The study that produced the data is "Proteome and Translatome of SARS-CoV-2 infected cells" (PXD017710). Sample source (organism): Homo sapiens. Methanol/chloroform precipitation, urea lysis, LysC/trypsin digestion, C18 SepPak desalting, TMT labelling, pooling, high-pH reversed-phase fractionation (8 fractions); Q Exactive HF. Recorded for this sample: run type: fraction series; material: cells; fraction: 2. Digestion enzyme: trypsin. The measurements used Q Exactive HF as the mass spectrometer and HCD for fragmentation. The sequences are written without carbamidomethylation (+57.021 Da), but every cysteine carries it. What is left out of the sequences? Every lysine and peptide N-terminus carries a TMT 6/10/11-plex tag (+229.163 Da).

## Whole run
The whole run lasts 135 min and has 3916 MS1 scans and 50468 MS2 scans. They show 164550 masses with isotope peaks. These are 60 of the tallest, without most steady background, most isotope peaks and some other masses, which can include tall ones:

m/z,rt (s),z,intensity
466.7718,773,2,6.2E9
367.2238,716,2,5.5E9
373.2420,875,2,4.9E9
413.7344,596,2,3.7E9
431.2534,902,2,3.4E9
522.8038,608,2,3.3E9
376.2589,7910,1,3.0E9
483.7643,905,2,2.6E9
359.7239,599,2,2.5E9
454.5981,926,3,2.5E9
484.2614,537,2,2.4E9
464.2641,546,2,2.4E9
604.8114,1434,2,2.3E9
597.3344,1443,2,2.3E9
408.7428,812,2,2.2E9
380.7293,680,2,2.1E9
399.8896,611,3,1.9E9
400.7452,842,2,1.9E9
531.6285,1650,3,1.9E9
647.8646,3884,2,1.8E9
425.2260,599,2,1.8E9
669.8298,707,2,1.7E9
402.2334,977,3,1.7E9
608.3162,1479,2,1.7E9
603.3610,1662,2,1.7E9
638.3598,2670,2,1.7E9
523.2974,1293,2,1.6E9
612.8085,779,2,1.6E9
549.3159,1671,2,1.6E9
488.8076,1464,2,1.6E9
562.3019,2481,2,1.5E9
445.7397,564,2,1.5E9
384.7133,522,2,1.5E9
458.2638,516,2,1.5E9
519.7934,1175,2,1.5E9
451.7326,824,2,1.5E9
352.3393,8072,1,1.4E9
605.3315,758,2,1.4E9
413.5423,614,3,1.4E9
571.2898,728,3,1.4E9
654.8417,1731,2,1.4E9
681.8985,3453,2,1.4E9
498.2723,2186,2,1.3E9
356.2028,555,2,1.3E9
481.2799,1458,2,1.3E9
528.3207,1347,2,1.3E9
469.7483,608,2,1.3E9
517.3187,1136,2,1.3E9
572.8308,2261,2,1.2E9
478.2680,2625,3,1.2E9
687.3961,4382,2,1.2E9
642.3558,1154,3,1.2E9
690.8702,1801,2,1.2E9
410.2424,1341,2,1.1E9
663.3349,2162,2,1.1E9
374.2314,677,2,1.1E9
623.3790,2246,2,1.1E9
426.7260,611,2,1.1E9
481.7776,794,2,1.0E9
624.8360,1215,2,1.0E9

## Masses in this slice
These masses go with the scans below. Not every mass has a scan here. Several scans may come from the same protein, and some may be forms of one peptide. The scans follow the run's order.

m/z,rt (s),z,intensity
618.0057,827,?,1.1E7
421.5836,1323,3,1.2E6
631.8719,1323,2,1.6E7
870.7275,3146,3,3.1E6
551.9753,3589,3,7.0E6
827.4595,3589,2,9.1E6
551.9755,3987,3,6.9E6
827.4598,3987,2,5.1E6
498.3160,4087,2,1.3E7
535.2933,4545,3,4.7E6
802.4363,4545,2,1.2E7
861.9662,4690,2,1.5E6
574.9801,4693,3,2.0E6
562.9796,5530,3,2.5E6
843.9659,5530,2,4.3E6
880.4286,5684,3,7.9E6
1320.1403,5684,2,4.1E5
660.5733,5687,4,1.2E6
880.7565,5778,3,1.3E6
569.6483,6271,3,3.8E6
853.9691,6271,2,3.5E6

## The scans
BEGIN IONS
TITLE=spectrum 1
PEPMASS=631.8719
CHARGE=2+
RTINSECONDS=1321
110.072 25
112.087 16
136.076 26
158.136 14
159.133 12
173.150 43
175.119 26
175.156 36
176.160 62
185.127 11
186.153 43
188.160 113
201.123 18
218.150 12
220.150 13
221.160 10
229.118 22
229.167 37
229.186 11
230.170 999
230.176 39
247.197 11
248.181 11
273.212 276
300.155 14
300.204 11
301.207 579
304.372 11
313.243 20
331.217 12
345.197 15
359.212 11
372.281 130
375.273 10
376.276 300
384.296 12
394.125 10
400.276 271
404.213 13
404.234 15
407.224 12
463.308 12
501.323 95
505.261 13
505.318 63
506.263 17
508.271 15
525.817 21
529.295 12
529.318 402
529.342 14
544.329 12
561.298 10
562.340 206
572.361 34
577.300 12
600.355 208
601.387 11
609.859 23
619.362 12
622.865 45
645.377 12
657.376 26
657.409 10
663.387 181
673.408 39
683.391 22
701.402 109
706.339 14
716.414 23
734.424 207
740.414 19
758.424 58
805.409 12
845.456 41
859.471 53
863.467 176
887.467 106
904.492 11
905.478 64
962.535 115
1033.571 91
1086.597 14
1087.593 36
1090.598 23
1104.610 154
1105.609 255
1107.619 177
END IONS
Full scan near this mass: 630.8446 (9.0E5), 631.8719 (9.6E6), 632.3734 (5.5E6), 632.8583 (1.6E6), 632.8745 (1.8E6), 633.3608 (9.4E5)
Likeliest peptide: AVEATGEK - very high
From: Protein UXT (UXT, Q9UBK9)
Peaks accounted for: {"201.123": "internal VE-CO", "229.118": "internal VE", "230.170": "cleaved tag", "273.212": "a1", "300.155": "internal VEA", "301.207": "b1", "372.281": "a2", "376.276": "y1", "400.276": "b2", "501.323": "a3", "505.318": "y2", "529.318": "b3", "544.329": "y3-H2O", "562.340": "y3", "572.361": "a4", "600.355": "b4", "622.865": "precursor-H2O++", "645.377": "y4-H2O", "663.387": "y4", "673.408": "a5", "683.391": "b5-H2O", "701.402": "b5", "716.414": "y5-H2O", "734.424": "y5", "740.414": "b6-H2O", "758.424": "b6", "845.456": "y6-H2O", "859.471": "a7", "863.467": "y6", "887.467": "b7", "962.535": "y7"}

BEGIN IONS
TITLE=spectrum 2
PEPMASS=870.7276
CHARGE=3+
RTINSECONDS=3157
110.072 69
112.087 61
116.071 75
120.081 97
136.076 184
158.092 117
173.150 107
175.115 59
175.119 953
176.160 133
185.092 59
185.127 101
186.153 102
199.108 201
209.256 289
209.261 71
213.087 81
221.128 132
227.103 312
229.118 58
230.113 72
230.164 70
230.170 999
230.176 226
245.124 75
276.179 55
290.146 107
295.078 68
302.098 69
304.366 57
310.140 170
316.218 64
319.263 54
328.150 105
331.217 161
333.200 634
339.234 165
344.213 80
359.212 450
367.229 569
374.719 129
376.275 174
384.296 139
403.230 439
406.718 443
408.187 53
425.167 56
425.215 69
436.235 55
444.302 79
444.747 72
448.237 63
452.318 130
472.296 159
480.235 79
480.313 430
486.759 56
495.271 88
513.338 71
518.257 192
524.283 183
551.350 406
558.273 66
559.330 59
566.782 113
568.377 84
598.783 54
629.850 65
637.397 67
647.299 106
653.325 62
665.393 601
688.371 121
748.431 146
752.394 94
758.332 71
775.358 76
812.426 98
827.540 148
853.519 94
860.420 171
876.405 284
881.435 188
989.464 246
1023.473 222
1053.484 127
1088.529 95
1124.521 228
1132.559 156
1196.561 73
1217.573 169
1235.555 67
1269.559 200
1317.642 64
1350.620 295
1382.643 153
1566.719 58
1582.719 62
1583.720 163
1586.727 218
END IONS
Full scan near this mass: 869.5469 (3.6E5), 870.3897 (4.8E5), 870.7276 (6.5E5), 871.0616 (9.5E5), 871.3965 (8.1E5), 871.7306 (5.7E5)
Likeliest peptide: HLANM[Oxidation]M[Oxidation]GEDPETFTQEDIDR - very high
From: Small ribosomal subunit protein uS9m (MRPS9, P82933)
Peaks accounted for: {"110.072": "imm H", "112.087": "imm R-NH3", "120.081": "imm F", "158.092": "y1-NH3", "175.119": "y1", "185.092": "internal DP-CO", "185.127": "internal LA", "199.108": "internal PE-CO", "213.087": "internal DP", "227.103": "internal PE", "229.118": "internal DI", "230.113": "internal TQ", "230.170": "cleaved tag", "276.179": "b3++", "290.146": "y2", "295.078": "internal M[Oxidation]M[Oxidation]", "302.098": "internal GED", "310.140": "internal PET-H2O", "328.150": "internal PET", "333.200": "b4++", "339.234": "a1", "367.229": "b1", "403.230": "y3", "406.718": "b5++", "452.318": "a2", "480.235": "b6++", "480.313": "b2", "518.257": "y4", "551.350": "b3", "637.397": "a4", "647.299": "y5", "665.393": "b4", "748.431": "b5-CH4SO", "758.332": "y6-NH3", "775.358": "y6", "812.426": "b5", "876.405": "y7", "1023.473": "y8", "1124.521": "y9", "1196.561": "b9-CH4SO", "1235.555": "y10-H2O", "1350.620": "y11"}

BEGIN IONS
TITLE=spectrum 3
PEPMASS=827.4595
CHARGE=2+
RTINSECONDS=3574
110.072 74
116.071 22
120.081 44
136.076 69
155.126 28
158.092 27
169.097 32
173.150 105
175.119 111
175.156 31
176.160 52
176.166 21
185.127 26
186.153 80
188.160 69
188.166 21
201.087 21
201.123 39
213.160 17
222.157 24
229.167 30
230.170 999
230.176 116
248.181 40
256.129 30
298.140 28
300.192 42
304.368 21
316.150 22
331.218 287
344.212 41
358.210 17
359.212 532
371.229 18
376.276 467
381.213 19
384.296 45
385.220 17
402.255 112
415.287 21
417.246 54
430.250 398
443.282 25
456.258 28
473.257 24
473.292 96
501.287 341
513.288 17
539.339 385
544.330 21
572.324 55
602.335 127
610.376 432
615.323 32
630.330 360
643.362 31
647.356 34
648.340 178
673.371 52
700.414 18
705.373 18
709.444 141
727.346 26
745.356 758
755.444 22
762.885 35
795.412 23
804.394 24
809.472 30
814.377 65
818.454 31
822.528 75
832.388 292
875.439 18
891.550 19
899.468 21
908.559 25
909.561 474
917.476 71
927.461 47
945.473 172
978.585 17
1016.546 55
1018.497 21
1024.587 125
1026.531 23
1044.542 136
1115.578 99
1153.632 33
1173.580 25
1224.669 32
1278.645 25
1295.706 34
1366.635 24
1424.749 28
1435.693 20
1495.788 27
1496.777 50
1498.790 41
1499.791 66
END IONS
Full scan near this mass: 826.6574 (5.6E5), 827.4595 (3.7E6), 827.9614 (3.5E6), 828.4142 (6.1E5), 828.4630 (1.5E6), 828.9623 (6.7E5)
Likeliest peptide: EAAEN[Deamidated]SLVAYK - very high
From: 14-3-3 protein epsilon (YWHAE, P62258)
Peaks accounted for: {"136.076": "imm Y", "201.087": "internal AE", "201.123": "internal SL", "213.160": "internal LV", "230.170": "cleaved tag", "298.140": "internal N[Deamidated]SL-H2O", "300.192": "internal SLV", "316.150": "internal N[Deamidated]SL", "331.218": "a1", "359.212": "b1", "371.229": "internal SLVA", "376.276": "y1", "402.255": "a2", "430.250": "b2", "473.292": "a3", "501.287": "b3", "539.339": "y2", "602.335": "a4", "610.376": "y3", "630.330": "b4", "709.444": "y4", "727.346": "b5-H2O", "745.356": "b5", "804.394": "a6", "814.377": "b6-H2O", "818.454": "precursor-H2O++", "822.528": "y5", "832.388": "b6", "891.550": "y6-H2O", "909.561": "y6", "917.476": "a7", "927.461": "b7-H2O", "945.473": "b7", "1016.546": "a8", "1024.587": "y7", "1026.531": "b8-H2O", "1044.542": "b8", "1115.578": "b9", "1153.632": "y8", "1224.669": "y9", "1278.645": "b10", "1295.706": "y10"}

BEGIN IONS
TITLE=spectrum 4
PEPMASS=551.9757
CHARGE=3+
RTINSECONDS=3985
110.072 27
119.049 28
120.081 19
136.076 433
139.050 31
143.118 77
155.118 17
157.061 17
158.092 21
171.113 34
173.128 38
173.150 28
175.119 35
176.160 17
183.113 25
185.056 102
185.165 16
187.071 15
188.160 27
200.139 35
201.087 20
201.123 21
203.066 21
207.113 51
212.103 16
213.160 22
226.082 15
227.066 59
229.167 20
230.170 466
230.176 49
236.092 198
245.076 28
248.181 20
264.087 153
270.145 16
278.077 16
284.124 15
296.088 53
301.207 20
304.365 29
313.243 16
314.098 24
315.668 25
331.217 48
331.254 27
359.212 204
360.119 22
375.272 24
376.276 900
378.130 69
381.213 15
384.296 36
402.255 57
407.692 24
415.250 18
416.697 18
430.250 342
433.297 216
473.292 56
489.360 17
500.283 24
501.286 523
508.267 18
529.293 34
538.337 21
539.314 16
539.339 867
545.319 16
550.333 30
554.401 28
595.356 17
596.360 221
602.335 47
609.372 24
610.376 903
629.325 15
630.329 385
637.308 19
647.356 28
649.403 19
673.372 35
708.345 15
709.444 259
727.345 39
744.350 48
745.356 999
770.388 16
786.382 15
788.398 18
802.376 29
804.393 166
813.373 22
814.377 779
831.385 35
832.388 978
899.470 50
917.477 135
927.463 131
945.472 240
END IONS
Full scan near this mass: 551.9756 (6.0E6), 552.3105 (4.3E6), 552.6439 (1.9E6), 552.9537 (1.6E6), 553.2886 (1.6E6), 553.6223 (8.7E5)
Same neutral mass as scan 3, at another charge, but 7 min later. Recurring here: that scan's b4, b5, b6, b7, y1, y2, y3 and y4.
Likeliest peptide: EAAEN[Deamidated]SLVAYK - very high
From: 14-3-3 protein epsilon (YWHAE, P62258)
Peaks accounted for: {"136.076": "imm Y", "143.118": "internal VA-CO", "171.113": "internal VA", "173.128": "internal SL-CO", "183.113": "internal SL-H2O", "185.056": "internal N[Deamidated]S-H2O", "185.165": "internal LV-CO", "201.087": "internal AE", "201.123": "internal SL", "203.066": "internal N[Deamidated]S", "213.160": "internal LV", "227.066": "internal EN[Deamidated]-H2O", "230.170": "cleaved tag", "245.076": "internal EN[Deamidated]", "331.217": "a1", "359.212": "b1", "376.276": "y1", "402.255": "a2", "430.250": "b2", "473.292": "a3", "501.286": "b3", "539.339": "y2", "602.335": "a4", "610.376": "y3", "630.329": "b4", "709.444": "y4", "727.345": "b5-H2O", "745.356": "b5", "804.393": "a6", "814.377": "b6-H2O", "832.388": "b6", "917.477": "a7", "927.463": "b7-H2O", "945.472": "b7"}

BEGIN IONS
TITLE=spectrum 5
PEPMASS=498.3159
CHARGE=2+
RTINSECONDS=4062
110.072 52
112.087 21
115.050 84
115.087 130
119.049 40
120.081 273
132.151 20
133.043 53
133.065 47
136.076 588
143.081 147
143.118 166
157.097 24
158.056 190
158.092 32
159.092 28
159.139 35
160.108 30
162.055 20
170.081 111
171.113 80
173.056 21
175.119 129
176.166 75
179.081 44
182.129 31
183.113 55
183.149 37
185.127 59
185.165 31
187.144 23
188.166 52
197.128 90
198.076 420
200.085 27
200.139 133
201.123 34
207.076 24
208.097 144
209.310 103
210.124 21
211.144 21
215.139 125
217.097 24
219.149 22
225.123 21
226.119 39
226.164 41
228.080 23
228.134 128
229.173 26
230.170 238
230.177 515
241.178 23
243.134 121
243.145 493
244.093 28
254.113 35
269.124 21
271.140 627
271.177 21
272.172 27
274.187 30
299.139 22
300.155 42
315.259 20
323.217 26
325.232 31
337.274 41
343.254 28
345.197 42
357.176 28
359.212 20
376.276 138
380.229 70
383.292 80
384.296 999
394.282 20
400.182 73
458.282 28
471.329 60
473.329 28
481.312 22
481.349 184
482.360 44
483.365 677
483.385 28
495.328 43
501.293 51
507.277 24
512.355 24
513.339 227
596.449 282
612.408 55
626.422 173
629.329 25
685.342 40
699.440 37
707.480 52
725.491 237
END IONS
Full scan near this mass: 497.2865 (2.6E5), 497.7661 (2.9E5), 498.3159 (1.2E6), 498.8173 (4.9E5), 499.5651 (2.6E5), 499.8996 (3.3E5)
Likeliest peptide: unidentified

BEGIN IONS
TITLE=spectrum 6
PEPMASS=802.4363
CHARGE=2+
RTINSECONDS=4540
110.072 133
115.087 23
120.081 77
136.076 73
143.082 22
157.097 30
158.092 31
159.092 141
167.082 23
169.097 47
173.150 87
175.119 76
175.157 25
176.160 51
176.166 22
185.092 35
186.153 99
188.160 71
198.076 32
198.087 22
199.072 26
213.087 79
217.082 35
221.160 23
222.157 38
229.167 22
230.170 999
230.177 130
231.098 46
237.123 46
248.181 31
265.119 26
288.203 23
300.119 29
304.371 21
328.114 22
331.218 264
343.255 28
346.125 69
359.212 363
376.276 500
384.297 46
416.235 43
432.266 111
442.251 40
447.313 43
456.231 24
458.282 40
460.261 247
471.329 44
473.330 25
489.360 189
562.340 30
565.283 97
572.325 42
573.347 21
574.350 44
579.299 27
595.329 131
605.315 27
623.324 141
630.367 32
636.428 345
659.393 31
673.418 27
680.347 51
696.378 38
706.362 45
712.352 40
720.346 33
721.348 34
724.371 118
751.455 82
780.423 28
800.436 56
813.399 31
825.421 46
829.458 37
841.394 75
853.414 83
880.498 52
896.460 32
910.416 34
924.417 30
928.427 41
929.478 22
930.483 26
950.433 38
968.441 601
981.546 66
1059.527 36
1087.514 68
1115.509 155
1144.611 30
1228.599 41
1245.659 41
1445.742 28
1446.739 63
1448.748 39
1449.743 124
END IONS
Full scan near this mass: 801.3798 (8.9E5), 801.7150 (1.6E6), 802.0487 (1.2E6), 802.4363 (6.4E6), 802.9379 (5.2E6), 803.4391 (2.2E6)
Likeliest peptide: ETYTEDFIK - very high
From: Small ribosomal subunit protein uS9m (MRPS9, P82933)
Peaks accounted for: {"120.081": "imm F", "136.076": "imm Y", "213.087": "internal TE-H2O", "230.170": "cleaved tag", "231.098": "internal TE", "237.123": "internal TY-CO", "265.119": "internal TY", "328.114": "internal TED-H2O", "331.218": "a1", "346.125": "internal TED", "359.212": "b1", "376.276": "y1", "432.266": "a2", "442.251": "b2-H2O", "460.261": "b2", "489.360": "y2", "595.329": "a3", "605.315": "b3-H2O", "623.324": "b3", "636.428": "y3", "696.378": "a4", "706.362": "b4-H2O", "724.371": "b4", "751.455": "y4", "825.421": "a5", "853.414": "b5", "880.498": "y5", "950.433": "b6-H2O", "968.441": "b6", "981.546": "y6", "1087.514": "a7", "1115.509": "b7", "1144.611": "y7", "1228.599": "b8", "1245.659": "y8"}

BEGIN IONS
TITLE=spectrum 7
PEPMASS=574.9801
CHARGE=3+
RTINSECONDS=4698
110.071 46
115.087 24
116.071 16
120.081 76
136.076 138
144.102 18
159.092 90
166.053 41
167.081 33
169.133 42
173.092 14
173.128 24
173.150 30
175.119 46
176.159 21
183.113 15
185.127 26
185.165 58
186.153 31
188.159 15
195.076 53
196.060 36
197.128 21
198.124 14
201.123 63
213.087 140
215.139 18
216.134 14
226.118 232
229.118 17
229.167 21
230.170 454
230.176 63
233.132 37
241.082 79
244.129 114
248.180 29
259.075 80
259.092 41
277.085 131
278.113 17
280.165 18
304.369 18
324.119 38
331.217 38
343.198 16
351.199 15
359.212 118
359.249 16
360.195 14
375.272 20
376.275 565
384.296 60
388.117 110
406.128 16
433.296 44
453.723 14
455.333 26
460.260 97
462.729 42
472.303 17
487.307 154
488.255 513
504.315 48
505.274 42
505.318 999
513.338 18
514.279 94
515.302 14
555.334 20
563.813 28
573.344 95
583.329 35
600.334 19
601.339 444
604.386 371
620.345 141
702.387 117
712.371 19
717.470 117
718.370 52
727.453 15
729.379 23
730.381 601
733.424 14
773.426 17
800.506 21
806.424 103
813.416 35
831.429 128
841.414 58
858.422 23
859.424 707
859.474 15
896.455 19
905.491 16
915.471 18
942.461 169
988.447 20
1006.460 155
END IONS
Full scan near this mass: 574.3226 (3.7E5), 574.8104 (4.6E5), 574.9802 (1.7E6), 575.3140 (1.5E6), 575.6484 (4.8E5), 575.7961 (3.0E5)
Likeliest peptide: EELEEM[Oxidation]LVEK - very high
From: Small ribosomal subunit protein uS9m (MRPS9, P82933)
Peaks accounted for: {"201.123": "internal VE-CO", "229.118": "internal VE", "230.170": "cleaved tag", "241.082": "internal EE-H2O", "259.075": "internal EM[Oxidation]-H2O", "259.092": "internal EE", "277.085": "internal EM[Oxidation]", "331.217": "a1", "359.212": "b1", "359.249": "y1-NH3", "360.195": "internal M[Oxidation]LV", "376.275": "y1", "388.117": "internal EEM[Oxidation]-H2O", "406.128": "internal EEM[Oxidation]", "460.260": "a2", "487.307": "y2-H2O", "488.255": "b2", "505.318": "y2", "573.344": "a3", "583.329": "b3-H2O", "601.339": "b3", "604.386": "y3", "702.387": "a4", "712.371": "b4-H2O", "717.470": "y4", "730.381": "b4", "800.506": "y5-CH4SO", "831.429": "a5", "841.414": "b5-H2O", "859.424": "b5", "942.461": "b6-CH4SO", "988.447": "b6-H2O", "1006.460": "b6"}

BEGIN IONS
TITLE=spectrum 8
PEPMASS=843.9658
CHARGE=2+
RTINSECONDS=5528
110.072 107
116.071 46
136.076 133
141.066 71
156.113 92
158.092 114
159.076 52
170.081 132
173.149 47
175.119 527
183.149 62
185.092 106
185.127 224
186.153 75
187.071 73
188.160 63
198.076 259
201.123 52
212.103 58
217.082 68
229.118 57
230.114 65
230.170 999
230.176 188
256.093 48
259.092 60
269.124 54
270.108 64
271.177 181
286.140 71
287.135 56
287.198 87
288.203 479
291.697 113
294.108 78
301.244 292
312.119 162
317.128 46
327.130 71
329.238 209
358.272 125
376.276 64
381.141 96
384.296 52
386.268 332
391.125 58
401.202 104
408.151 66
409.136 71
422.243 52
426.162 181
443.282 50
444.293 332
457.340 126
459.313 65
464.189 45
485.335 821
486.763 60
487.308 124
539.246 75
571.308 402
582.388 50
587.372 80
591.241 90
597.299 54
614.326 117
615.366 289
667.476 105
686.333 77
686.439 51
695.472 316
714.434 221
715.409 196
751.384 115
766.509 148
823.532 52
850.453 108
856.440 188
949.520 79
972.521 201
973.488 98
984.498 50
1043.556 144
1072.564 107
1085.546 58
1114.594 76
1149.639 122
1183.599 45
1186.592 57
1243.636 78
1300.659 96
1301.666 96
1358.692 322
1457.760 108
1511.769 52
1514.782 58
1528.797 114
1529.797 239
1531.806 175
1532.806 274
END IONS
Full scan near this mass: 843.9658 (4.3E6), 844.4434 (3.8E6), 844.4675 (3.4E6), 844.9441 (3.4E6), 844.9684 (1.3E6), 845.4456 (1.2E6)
Likeliest peptide: VGTQVEEAAEGVLR - very high
From: E3 ubiquitin-protein ligase TRIM56 (TRIM56, Q9BRZ2)
Peaks accounted for: {"158.092": "y1-NH3", "175.119": "y1", "230.170": "cleaved tag", "269.124": "internal GTQ-H2O", "271.177": "y2-NH3", "286.140": "internal EGV", "287.135": "internal GTQ", "288.203": "y2", "301.244": "a1", "329.238": "b1", "444.293": "y4", "459.313": "a3", "487.308": "b3", "587.372": "a4", "615.366": "b4", "686.439": "a5", "714.434": "b5", "715.409": "y7", "972.521": "b7", "973.488": "y9", "1043.556": "b8", "1072.564": "y10", "1114.594": "b9", "1183.599": "y11-NH3", "1243.636": "b10", "1300.659": "b11", "1301.666": "y12", "1358.692": "y13"}

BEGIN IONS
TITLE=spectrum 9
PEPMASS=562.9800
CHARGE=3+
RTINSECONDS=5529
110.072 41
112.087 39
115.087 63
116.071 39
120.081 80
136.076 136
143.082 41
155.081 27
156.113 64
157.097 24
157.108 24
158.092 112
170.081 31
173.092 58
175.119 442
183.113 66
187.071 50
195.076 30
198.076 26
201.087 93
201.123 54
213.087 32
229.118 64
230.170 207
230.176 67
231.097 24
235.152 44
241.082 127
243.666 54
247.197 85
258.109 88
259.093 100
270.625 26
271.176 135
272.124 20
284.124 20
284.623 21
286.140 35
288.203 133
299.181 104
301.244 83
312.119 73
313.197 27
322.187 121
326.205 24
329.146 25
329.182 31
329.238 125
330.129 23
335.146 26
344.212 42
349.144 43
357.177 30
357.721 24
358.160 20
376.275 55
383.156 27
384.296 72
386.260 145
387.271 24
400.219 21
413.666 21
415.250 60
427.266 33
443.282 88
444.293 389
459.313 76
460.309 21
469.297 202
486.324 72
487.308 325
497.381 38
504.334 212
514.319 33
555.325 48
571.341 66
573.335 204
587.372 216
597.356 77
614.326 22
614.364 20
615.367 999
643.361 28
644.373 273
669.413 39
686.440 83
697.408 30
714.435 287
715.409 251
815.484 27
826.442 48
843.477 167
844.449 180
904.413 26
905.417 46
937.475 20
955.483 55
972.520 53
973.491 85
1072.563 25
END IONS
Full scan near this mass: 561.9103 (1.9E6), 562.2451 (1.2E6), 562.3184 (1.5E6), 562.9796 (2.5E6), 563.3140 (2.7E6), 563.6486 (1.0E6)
Same neutral mass as scan 8, in a different charge state and at about the same time. The peaks in common include that scan's b5, b7, y1, y2, y4, y7, y9 and y10.
Likeliest peptide: VGTQVEEAAEGVLR - very high
From: E3 ubiquitin-protein ligase TRIM56 (TRIM56, Q9BRZ2)
Peaks accounted for: {"112.087": "imm R-NH3", "115.087": "internal AA-CO", "143.082": "internal AA", "157.097": "internal GV", "157.108": "y1-H2O", "158.092": "y1-NH3", "173.092": "internal EA-CO", "175.119": "y1", "187.071": "internal EG", "201.087": "internal EA", "201.123": "internal VE-CO", "229.118": "internal VE", "230.170": "cleaved tag", "231.097": "internal EE-CO", "241.082": "internal EE-H2O", "258.109": "internal AEG", "259.093": "internal EE", "271.176": "y2-NH3", "272.124": "internal EAA", "286.140": "internal EGV", "288.203": "y2", "301.244": "a1", "312.119": "internal EEA-H2O", "329.146": "internal AAEG", "329.182": "internal TQV", "329.238": "b1", "330.129": "internal EEA", "357.177": "internal QVE", "358.160": "internal VEE", "386.260": "b2", "387.271": "y3", "427.266": "y4-NH3", "444.293": "y4", "459.313": "a3", "469.297": "b3-H2O", "487.308": "b3", "555.325": "y5-H2O", "573.335": "y5", "587.372": "a4", "597.356": "b4-H2O", "615.367": "b4", "644.373": "y6", "686.440": "a5", "697.408": "b5-NH3", "714.435": "b5", "715.409": "y7", "815.484": "a6", "843.477": "b6", "844.449": "y8", "972.520": "b7", "973.491": "y9", "1072.563": "y10"}

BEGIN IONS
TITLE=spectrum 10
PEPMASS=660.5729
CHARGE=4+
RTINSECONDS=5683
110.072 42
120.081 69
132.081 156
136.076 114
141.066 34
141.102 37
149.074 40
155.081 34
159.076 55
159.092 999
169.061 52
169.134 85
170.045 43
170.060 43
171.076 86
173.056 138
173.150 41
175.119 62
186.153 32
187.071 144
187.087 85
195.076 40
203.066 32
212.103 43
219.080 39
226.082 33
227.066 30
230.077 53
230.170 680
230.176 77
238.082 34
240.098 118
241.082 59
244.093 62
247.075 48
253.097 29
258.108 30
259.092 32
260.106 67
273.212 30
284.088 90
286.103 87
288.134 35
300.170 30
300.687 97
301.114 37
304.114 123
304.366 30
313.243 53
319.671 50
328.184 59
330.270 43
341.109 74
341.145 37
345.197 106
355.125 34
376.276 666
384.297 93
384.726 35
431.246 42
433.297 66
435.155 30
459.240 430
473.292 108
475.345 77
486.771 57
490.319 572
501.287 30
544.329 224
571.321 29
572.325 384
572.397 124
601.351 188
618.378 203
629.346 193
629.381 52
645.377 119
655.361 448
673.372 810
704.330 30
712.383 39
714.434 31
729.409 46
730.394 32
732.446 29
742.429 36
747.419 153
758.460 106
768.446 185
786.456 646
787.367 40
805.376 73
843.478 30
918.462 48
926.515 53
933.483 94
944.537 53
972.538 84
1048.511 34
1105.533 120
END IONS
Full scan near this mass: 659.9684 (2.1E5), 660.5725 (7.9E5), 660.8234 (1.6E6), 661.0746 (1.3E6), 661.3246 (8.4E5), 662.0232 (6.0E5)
Likeliest peptide: DNLTLWTSDMQGDGEEQNK - very high
From: 14-3-3 protein epsilon (YWHAE, P62258)
Peaks accounted for: {"159.076": "internal GE-CO", "159.092": "imm W", "169.061": "internal GE-H2O", "173.056": "internal GD", "187.071": "internal GE", "203.066": "internal SD", "219.080": "internal DM-CO", "230.077": "internal GDG", "230.170": "cleaved tag", "240.098": "internal EQ-H2O", "241.082": "internal EE-H2O", "247.075": "internal DM", "258.108": "internal EQ", "259.092": "internal EE", "260.106": "internal MQ", "286.103": "internal TSD-H2O", "288.134": "internal WT", "300.170": "internal LW", "301.114": "internal QGD", "304.114": "internal TSD", "345.197": "b1", "376.276": "y1", "431.246": "a2", "435.155": "internal TSDM", "459.240": "b2", "473.292": "y2-NH3", "490.319": "y2", "544.329": "a3", "572.325": "b3", "601.351": "y3-NH3", "618.378": "y3", "645.377": "a4", "655.361": "b4-H2O", "673.372": "b4", "729.409": "y4-H2O", "730.394": "y4-NH3", "747.419": "y4", "758.460": "a5", "768.446": "b5-H2O", "786.456": "b5", "933.483": "y6", "944.537": "a6", "972.538": "b6", "1048.511": "y7", "1105.533": "y8"}

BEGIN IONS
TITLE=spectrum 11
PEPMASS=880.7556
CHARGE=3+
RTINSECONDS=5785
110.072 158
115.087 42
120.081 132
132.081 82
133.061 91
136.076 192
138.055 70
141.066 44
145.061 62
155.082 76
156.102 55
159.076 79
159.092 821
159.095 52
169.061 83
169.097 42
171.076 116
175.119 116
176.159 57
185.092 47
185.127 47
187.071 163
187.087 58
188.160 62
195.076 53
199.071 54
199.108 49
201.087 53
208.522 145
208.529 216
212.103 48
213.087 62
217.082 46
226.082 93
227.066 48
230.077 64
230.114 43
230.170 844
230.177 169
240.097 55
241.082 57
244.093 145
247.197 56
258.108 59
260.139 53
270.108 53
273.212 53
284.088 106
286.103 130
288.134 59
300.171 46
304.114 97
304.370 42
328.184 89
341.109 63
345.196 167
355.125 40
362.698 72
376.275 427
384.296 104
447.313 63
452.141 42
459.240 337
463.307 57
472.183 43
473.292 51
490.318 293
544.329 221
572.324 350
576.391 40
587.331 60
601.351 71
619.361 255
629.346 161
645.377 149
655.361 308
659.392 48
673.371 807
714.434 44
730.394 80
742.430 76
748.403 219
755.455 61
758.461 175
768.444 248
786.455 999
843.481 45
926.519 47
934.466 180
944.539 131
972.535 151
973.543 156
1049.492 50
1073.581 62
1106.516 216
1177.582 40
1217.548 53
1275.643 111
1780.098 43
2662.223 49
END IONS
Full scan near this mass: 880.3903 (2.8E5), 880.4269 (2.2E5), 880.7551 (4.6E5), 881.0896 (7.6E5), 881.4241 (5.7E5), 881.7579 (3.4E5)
Against scan 10, the neutral mass is about 0.98 Da heavier. Shared peaks include that scan's b1, b2, b3, b4, b5, b6, y1 and y2. Moved by the same mass: that scan's y3 to 619.361, y4 to 748.403, y6 to 934.466, y7 to 1049.492, y8 to 1106.516.
Likeliest peptide: DNLTLWTSDMQGDGEEQ[Deamidated]NK - very high
From: 14-3-3 protein epsilon (YWHAE, P62258)
Peaks accounted for: {"159.076": "internal GE-CO", "159.092": "imm W", "169.061": "internal GE-H2O", "187.071": "internal GE", "230.077": "internal GDG", "230.170": "cleaved tag", "244.093": "internal Q[Deamidated]N", "260.139": "internal WT-CO", "286.103": "internal TSD-H2O", "288.134": "internal WT", "300.171": "internal LW", "304.114": "internal TSD", "345.196": "b1", "376.275": "y1", "459.240": "b2", "473.292": "y2-NH3", "490.318": "y2", "544.329": "a3", "572.324": "b3", "601.351": "y3-H2O", "619.361": "y3", "645.377": "a4", "655.361": "b4-H2O", "673.371": "b4", "730.394": "y4-H2O", "748.403": "y4", "758.461": "a5", "768.444": "b5-H2O", "786.455": "b5", "934.466": "y6", "944.539": "a6", "972.535": "b6", "973.543": "b6 13C", "1049.492": "y7", "1073.581": "b7", "1106.516": "y8", "1217.548": "y9-NH3", "1275.643": "b9"}

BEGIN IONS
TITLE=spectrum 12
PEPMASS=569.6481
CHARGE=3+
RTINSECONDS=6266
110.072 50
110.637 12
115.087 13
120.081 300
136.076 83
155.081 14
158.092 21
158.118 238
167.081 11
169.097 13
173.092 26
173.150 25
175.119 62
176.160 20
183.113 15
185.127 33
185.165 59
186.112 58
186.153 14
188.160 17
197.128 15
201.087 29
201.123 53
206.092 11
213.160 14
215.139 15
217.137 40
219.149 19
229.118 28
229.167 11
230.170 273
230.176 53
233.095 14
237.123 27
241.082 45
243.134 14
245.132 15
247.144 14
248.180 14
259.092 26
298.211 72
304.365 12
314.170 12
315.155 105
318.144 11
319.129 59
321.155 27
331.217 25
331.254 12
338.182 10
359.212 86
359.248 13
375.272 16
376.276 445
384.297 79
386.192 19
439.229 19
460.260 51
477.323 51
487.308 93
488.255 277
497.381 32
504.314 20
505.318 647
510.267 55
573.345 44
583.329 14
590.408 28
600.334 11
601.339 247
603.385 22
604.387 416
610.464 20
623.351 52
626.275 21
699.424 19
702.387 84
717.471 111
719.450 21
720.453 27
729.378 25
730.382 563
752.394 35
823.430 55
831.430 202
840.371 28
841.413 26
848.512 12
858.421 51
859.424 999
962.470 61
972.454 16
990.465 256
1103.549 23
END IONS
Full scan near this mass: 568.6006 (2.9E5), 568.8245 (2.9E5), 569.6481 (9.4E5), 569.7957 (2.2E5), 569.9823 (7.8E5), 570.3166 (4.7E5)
Against scan 7, the neutral mass is about 16.00 Da lighter. The peaks in common include scan 7's b2, b3, b4, b5, y1, y2, y3 and y4. Shifted by that mass: that scan's b6 to 990.465.
Likeliest peptide: EELEEMLVEK - very high
From: Small ribosomal subunit protein uS9m (MRPS9, P82933)
Peaks accounted for: {"185.165": "internal LV-CO", "201.123": "internal VE-CO", "213.160": "internal LV", "215.139": "internal EL-CO", "217.137": "internal ML-CO", "229.118": "internal VE", "230.170": "cleaved tag", "241.082": "internal EE-H2O", "243.134": "internal EL", "245.132": "internal ML", "259.092": "internal EE", "331.217": "a1", "359.212": "b1", "359.248": "y1-NH3", "376.276": "y1", "460.260": "a2", "487.308": "y2-H2O", "488.255": "b2", "505.318": "y2", "573.345": "a3", "583.329": "b3-H2O", "601.339": "b3", "604.387": "y3", "702.387": "a4", "717.471": "y4", "730.382": "b4", "831.430": "a5", "841.413": "b5-H2O", "848.512": "y5", "859.424": "b5", "962.470": "a6", "972.454": "b6-H2O", "990.465": "b6", "1103.549": "b7"}

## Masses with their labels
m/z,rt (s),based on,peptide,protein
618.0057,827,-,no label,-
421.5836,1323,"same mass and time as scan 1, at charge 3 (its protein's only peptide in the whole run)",AVEATGEK,UXT (rests on one peptide)
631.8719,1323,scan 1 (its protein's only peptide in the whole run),AVEATGEK,UXT (rests on one peptide)
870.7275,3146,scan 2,HLANM[Oxidation]M[Oxidation]GEDPETFTQEDIDR,MRPS9
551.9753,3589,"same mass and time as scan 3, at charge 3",EAAEN[Deamidated]SLVAYK,YWHAE
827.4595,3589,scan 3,EAAEN[Deamidated]SLVAYK,YWHAE
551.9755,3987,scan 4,EAAEN[Deamidated]SLVAYK,YWHAE
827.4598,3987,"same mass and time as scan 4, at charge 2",EAAEN[Deamidated]SLVAYK,YWHAE
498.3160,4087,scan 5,no label,-
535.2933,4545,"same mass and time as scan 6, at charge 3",ETYTEDFIK,MRPS9
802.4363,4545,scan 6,ETYTEDFIK,MRPS9
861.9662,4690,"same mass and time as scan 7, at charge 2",EELEEM[Oxidation]LVEK,MRPS9
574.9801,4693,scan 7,EELEEM[Oxidation]LVEK,MRPS9
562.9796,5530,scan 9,VGTQVEEAAEGVLR,TRIM56
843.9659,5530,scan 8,VGTQVEEAAEGVLR,TRIM56
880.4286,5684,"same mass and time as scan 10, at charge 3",DNLTLWTSDMQGDGEEQNK,YWHAE
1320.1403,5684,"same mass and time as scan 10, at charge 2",DNLTLWTSDMQGDGEEQNK,YWHAE
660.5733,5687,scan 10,DNLTLWTSDMQGDGEEQNK,YWHAE
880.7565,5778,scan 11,DNLTLWTSDMQGDGEEQ[Deamidated]NK,YWHAE
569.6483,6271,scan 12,EELEEMLVEK,MRPS9
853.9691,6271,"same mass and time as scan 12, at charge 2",EELEEMLVEK,MRPS9

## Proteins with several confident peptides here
- Scans 2, 6, 7 and 12: 3 peptides of Small ribosomal subunit protein uS9m (MRPS9, P82933). These scans cover residues 67-75, 87-106 and 203-212 of its 396 residues.
- Scans 3, 4, 10 and 11: 2 peptides of 14-3-3 protein epsilon (YWHAE, P62258). These scans cover residues 143-153 and 226-244 of its 255 residues.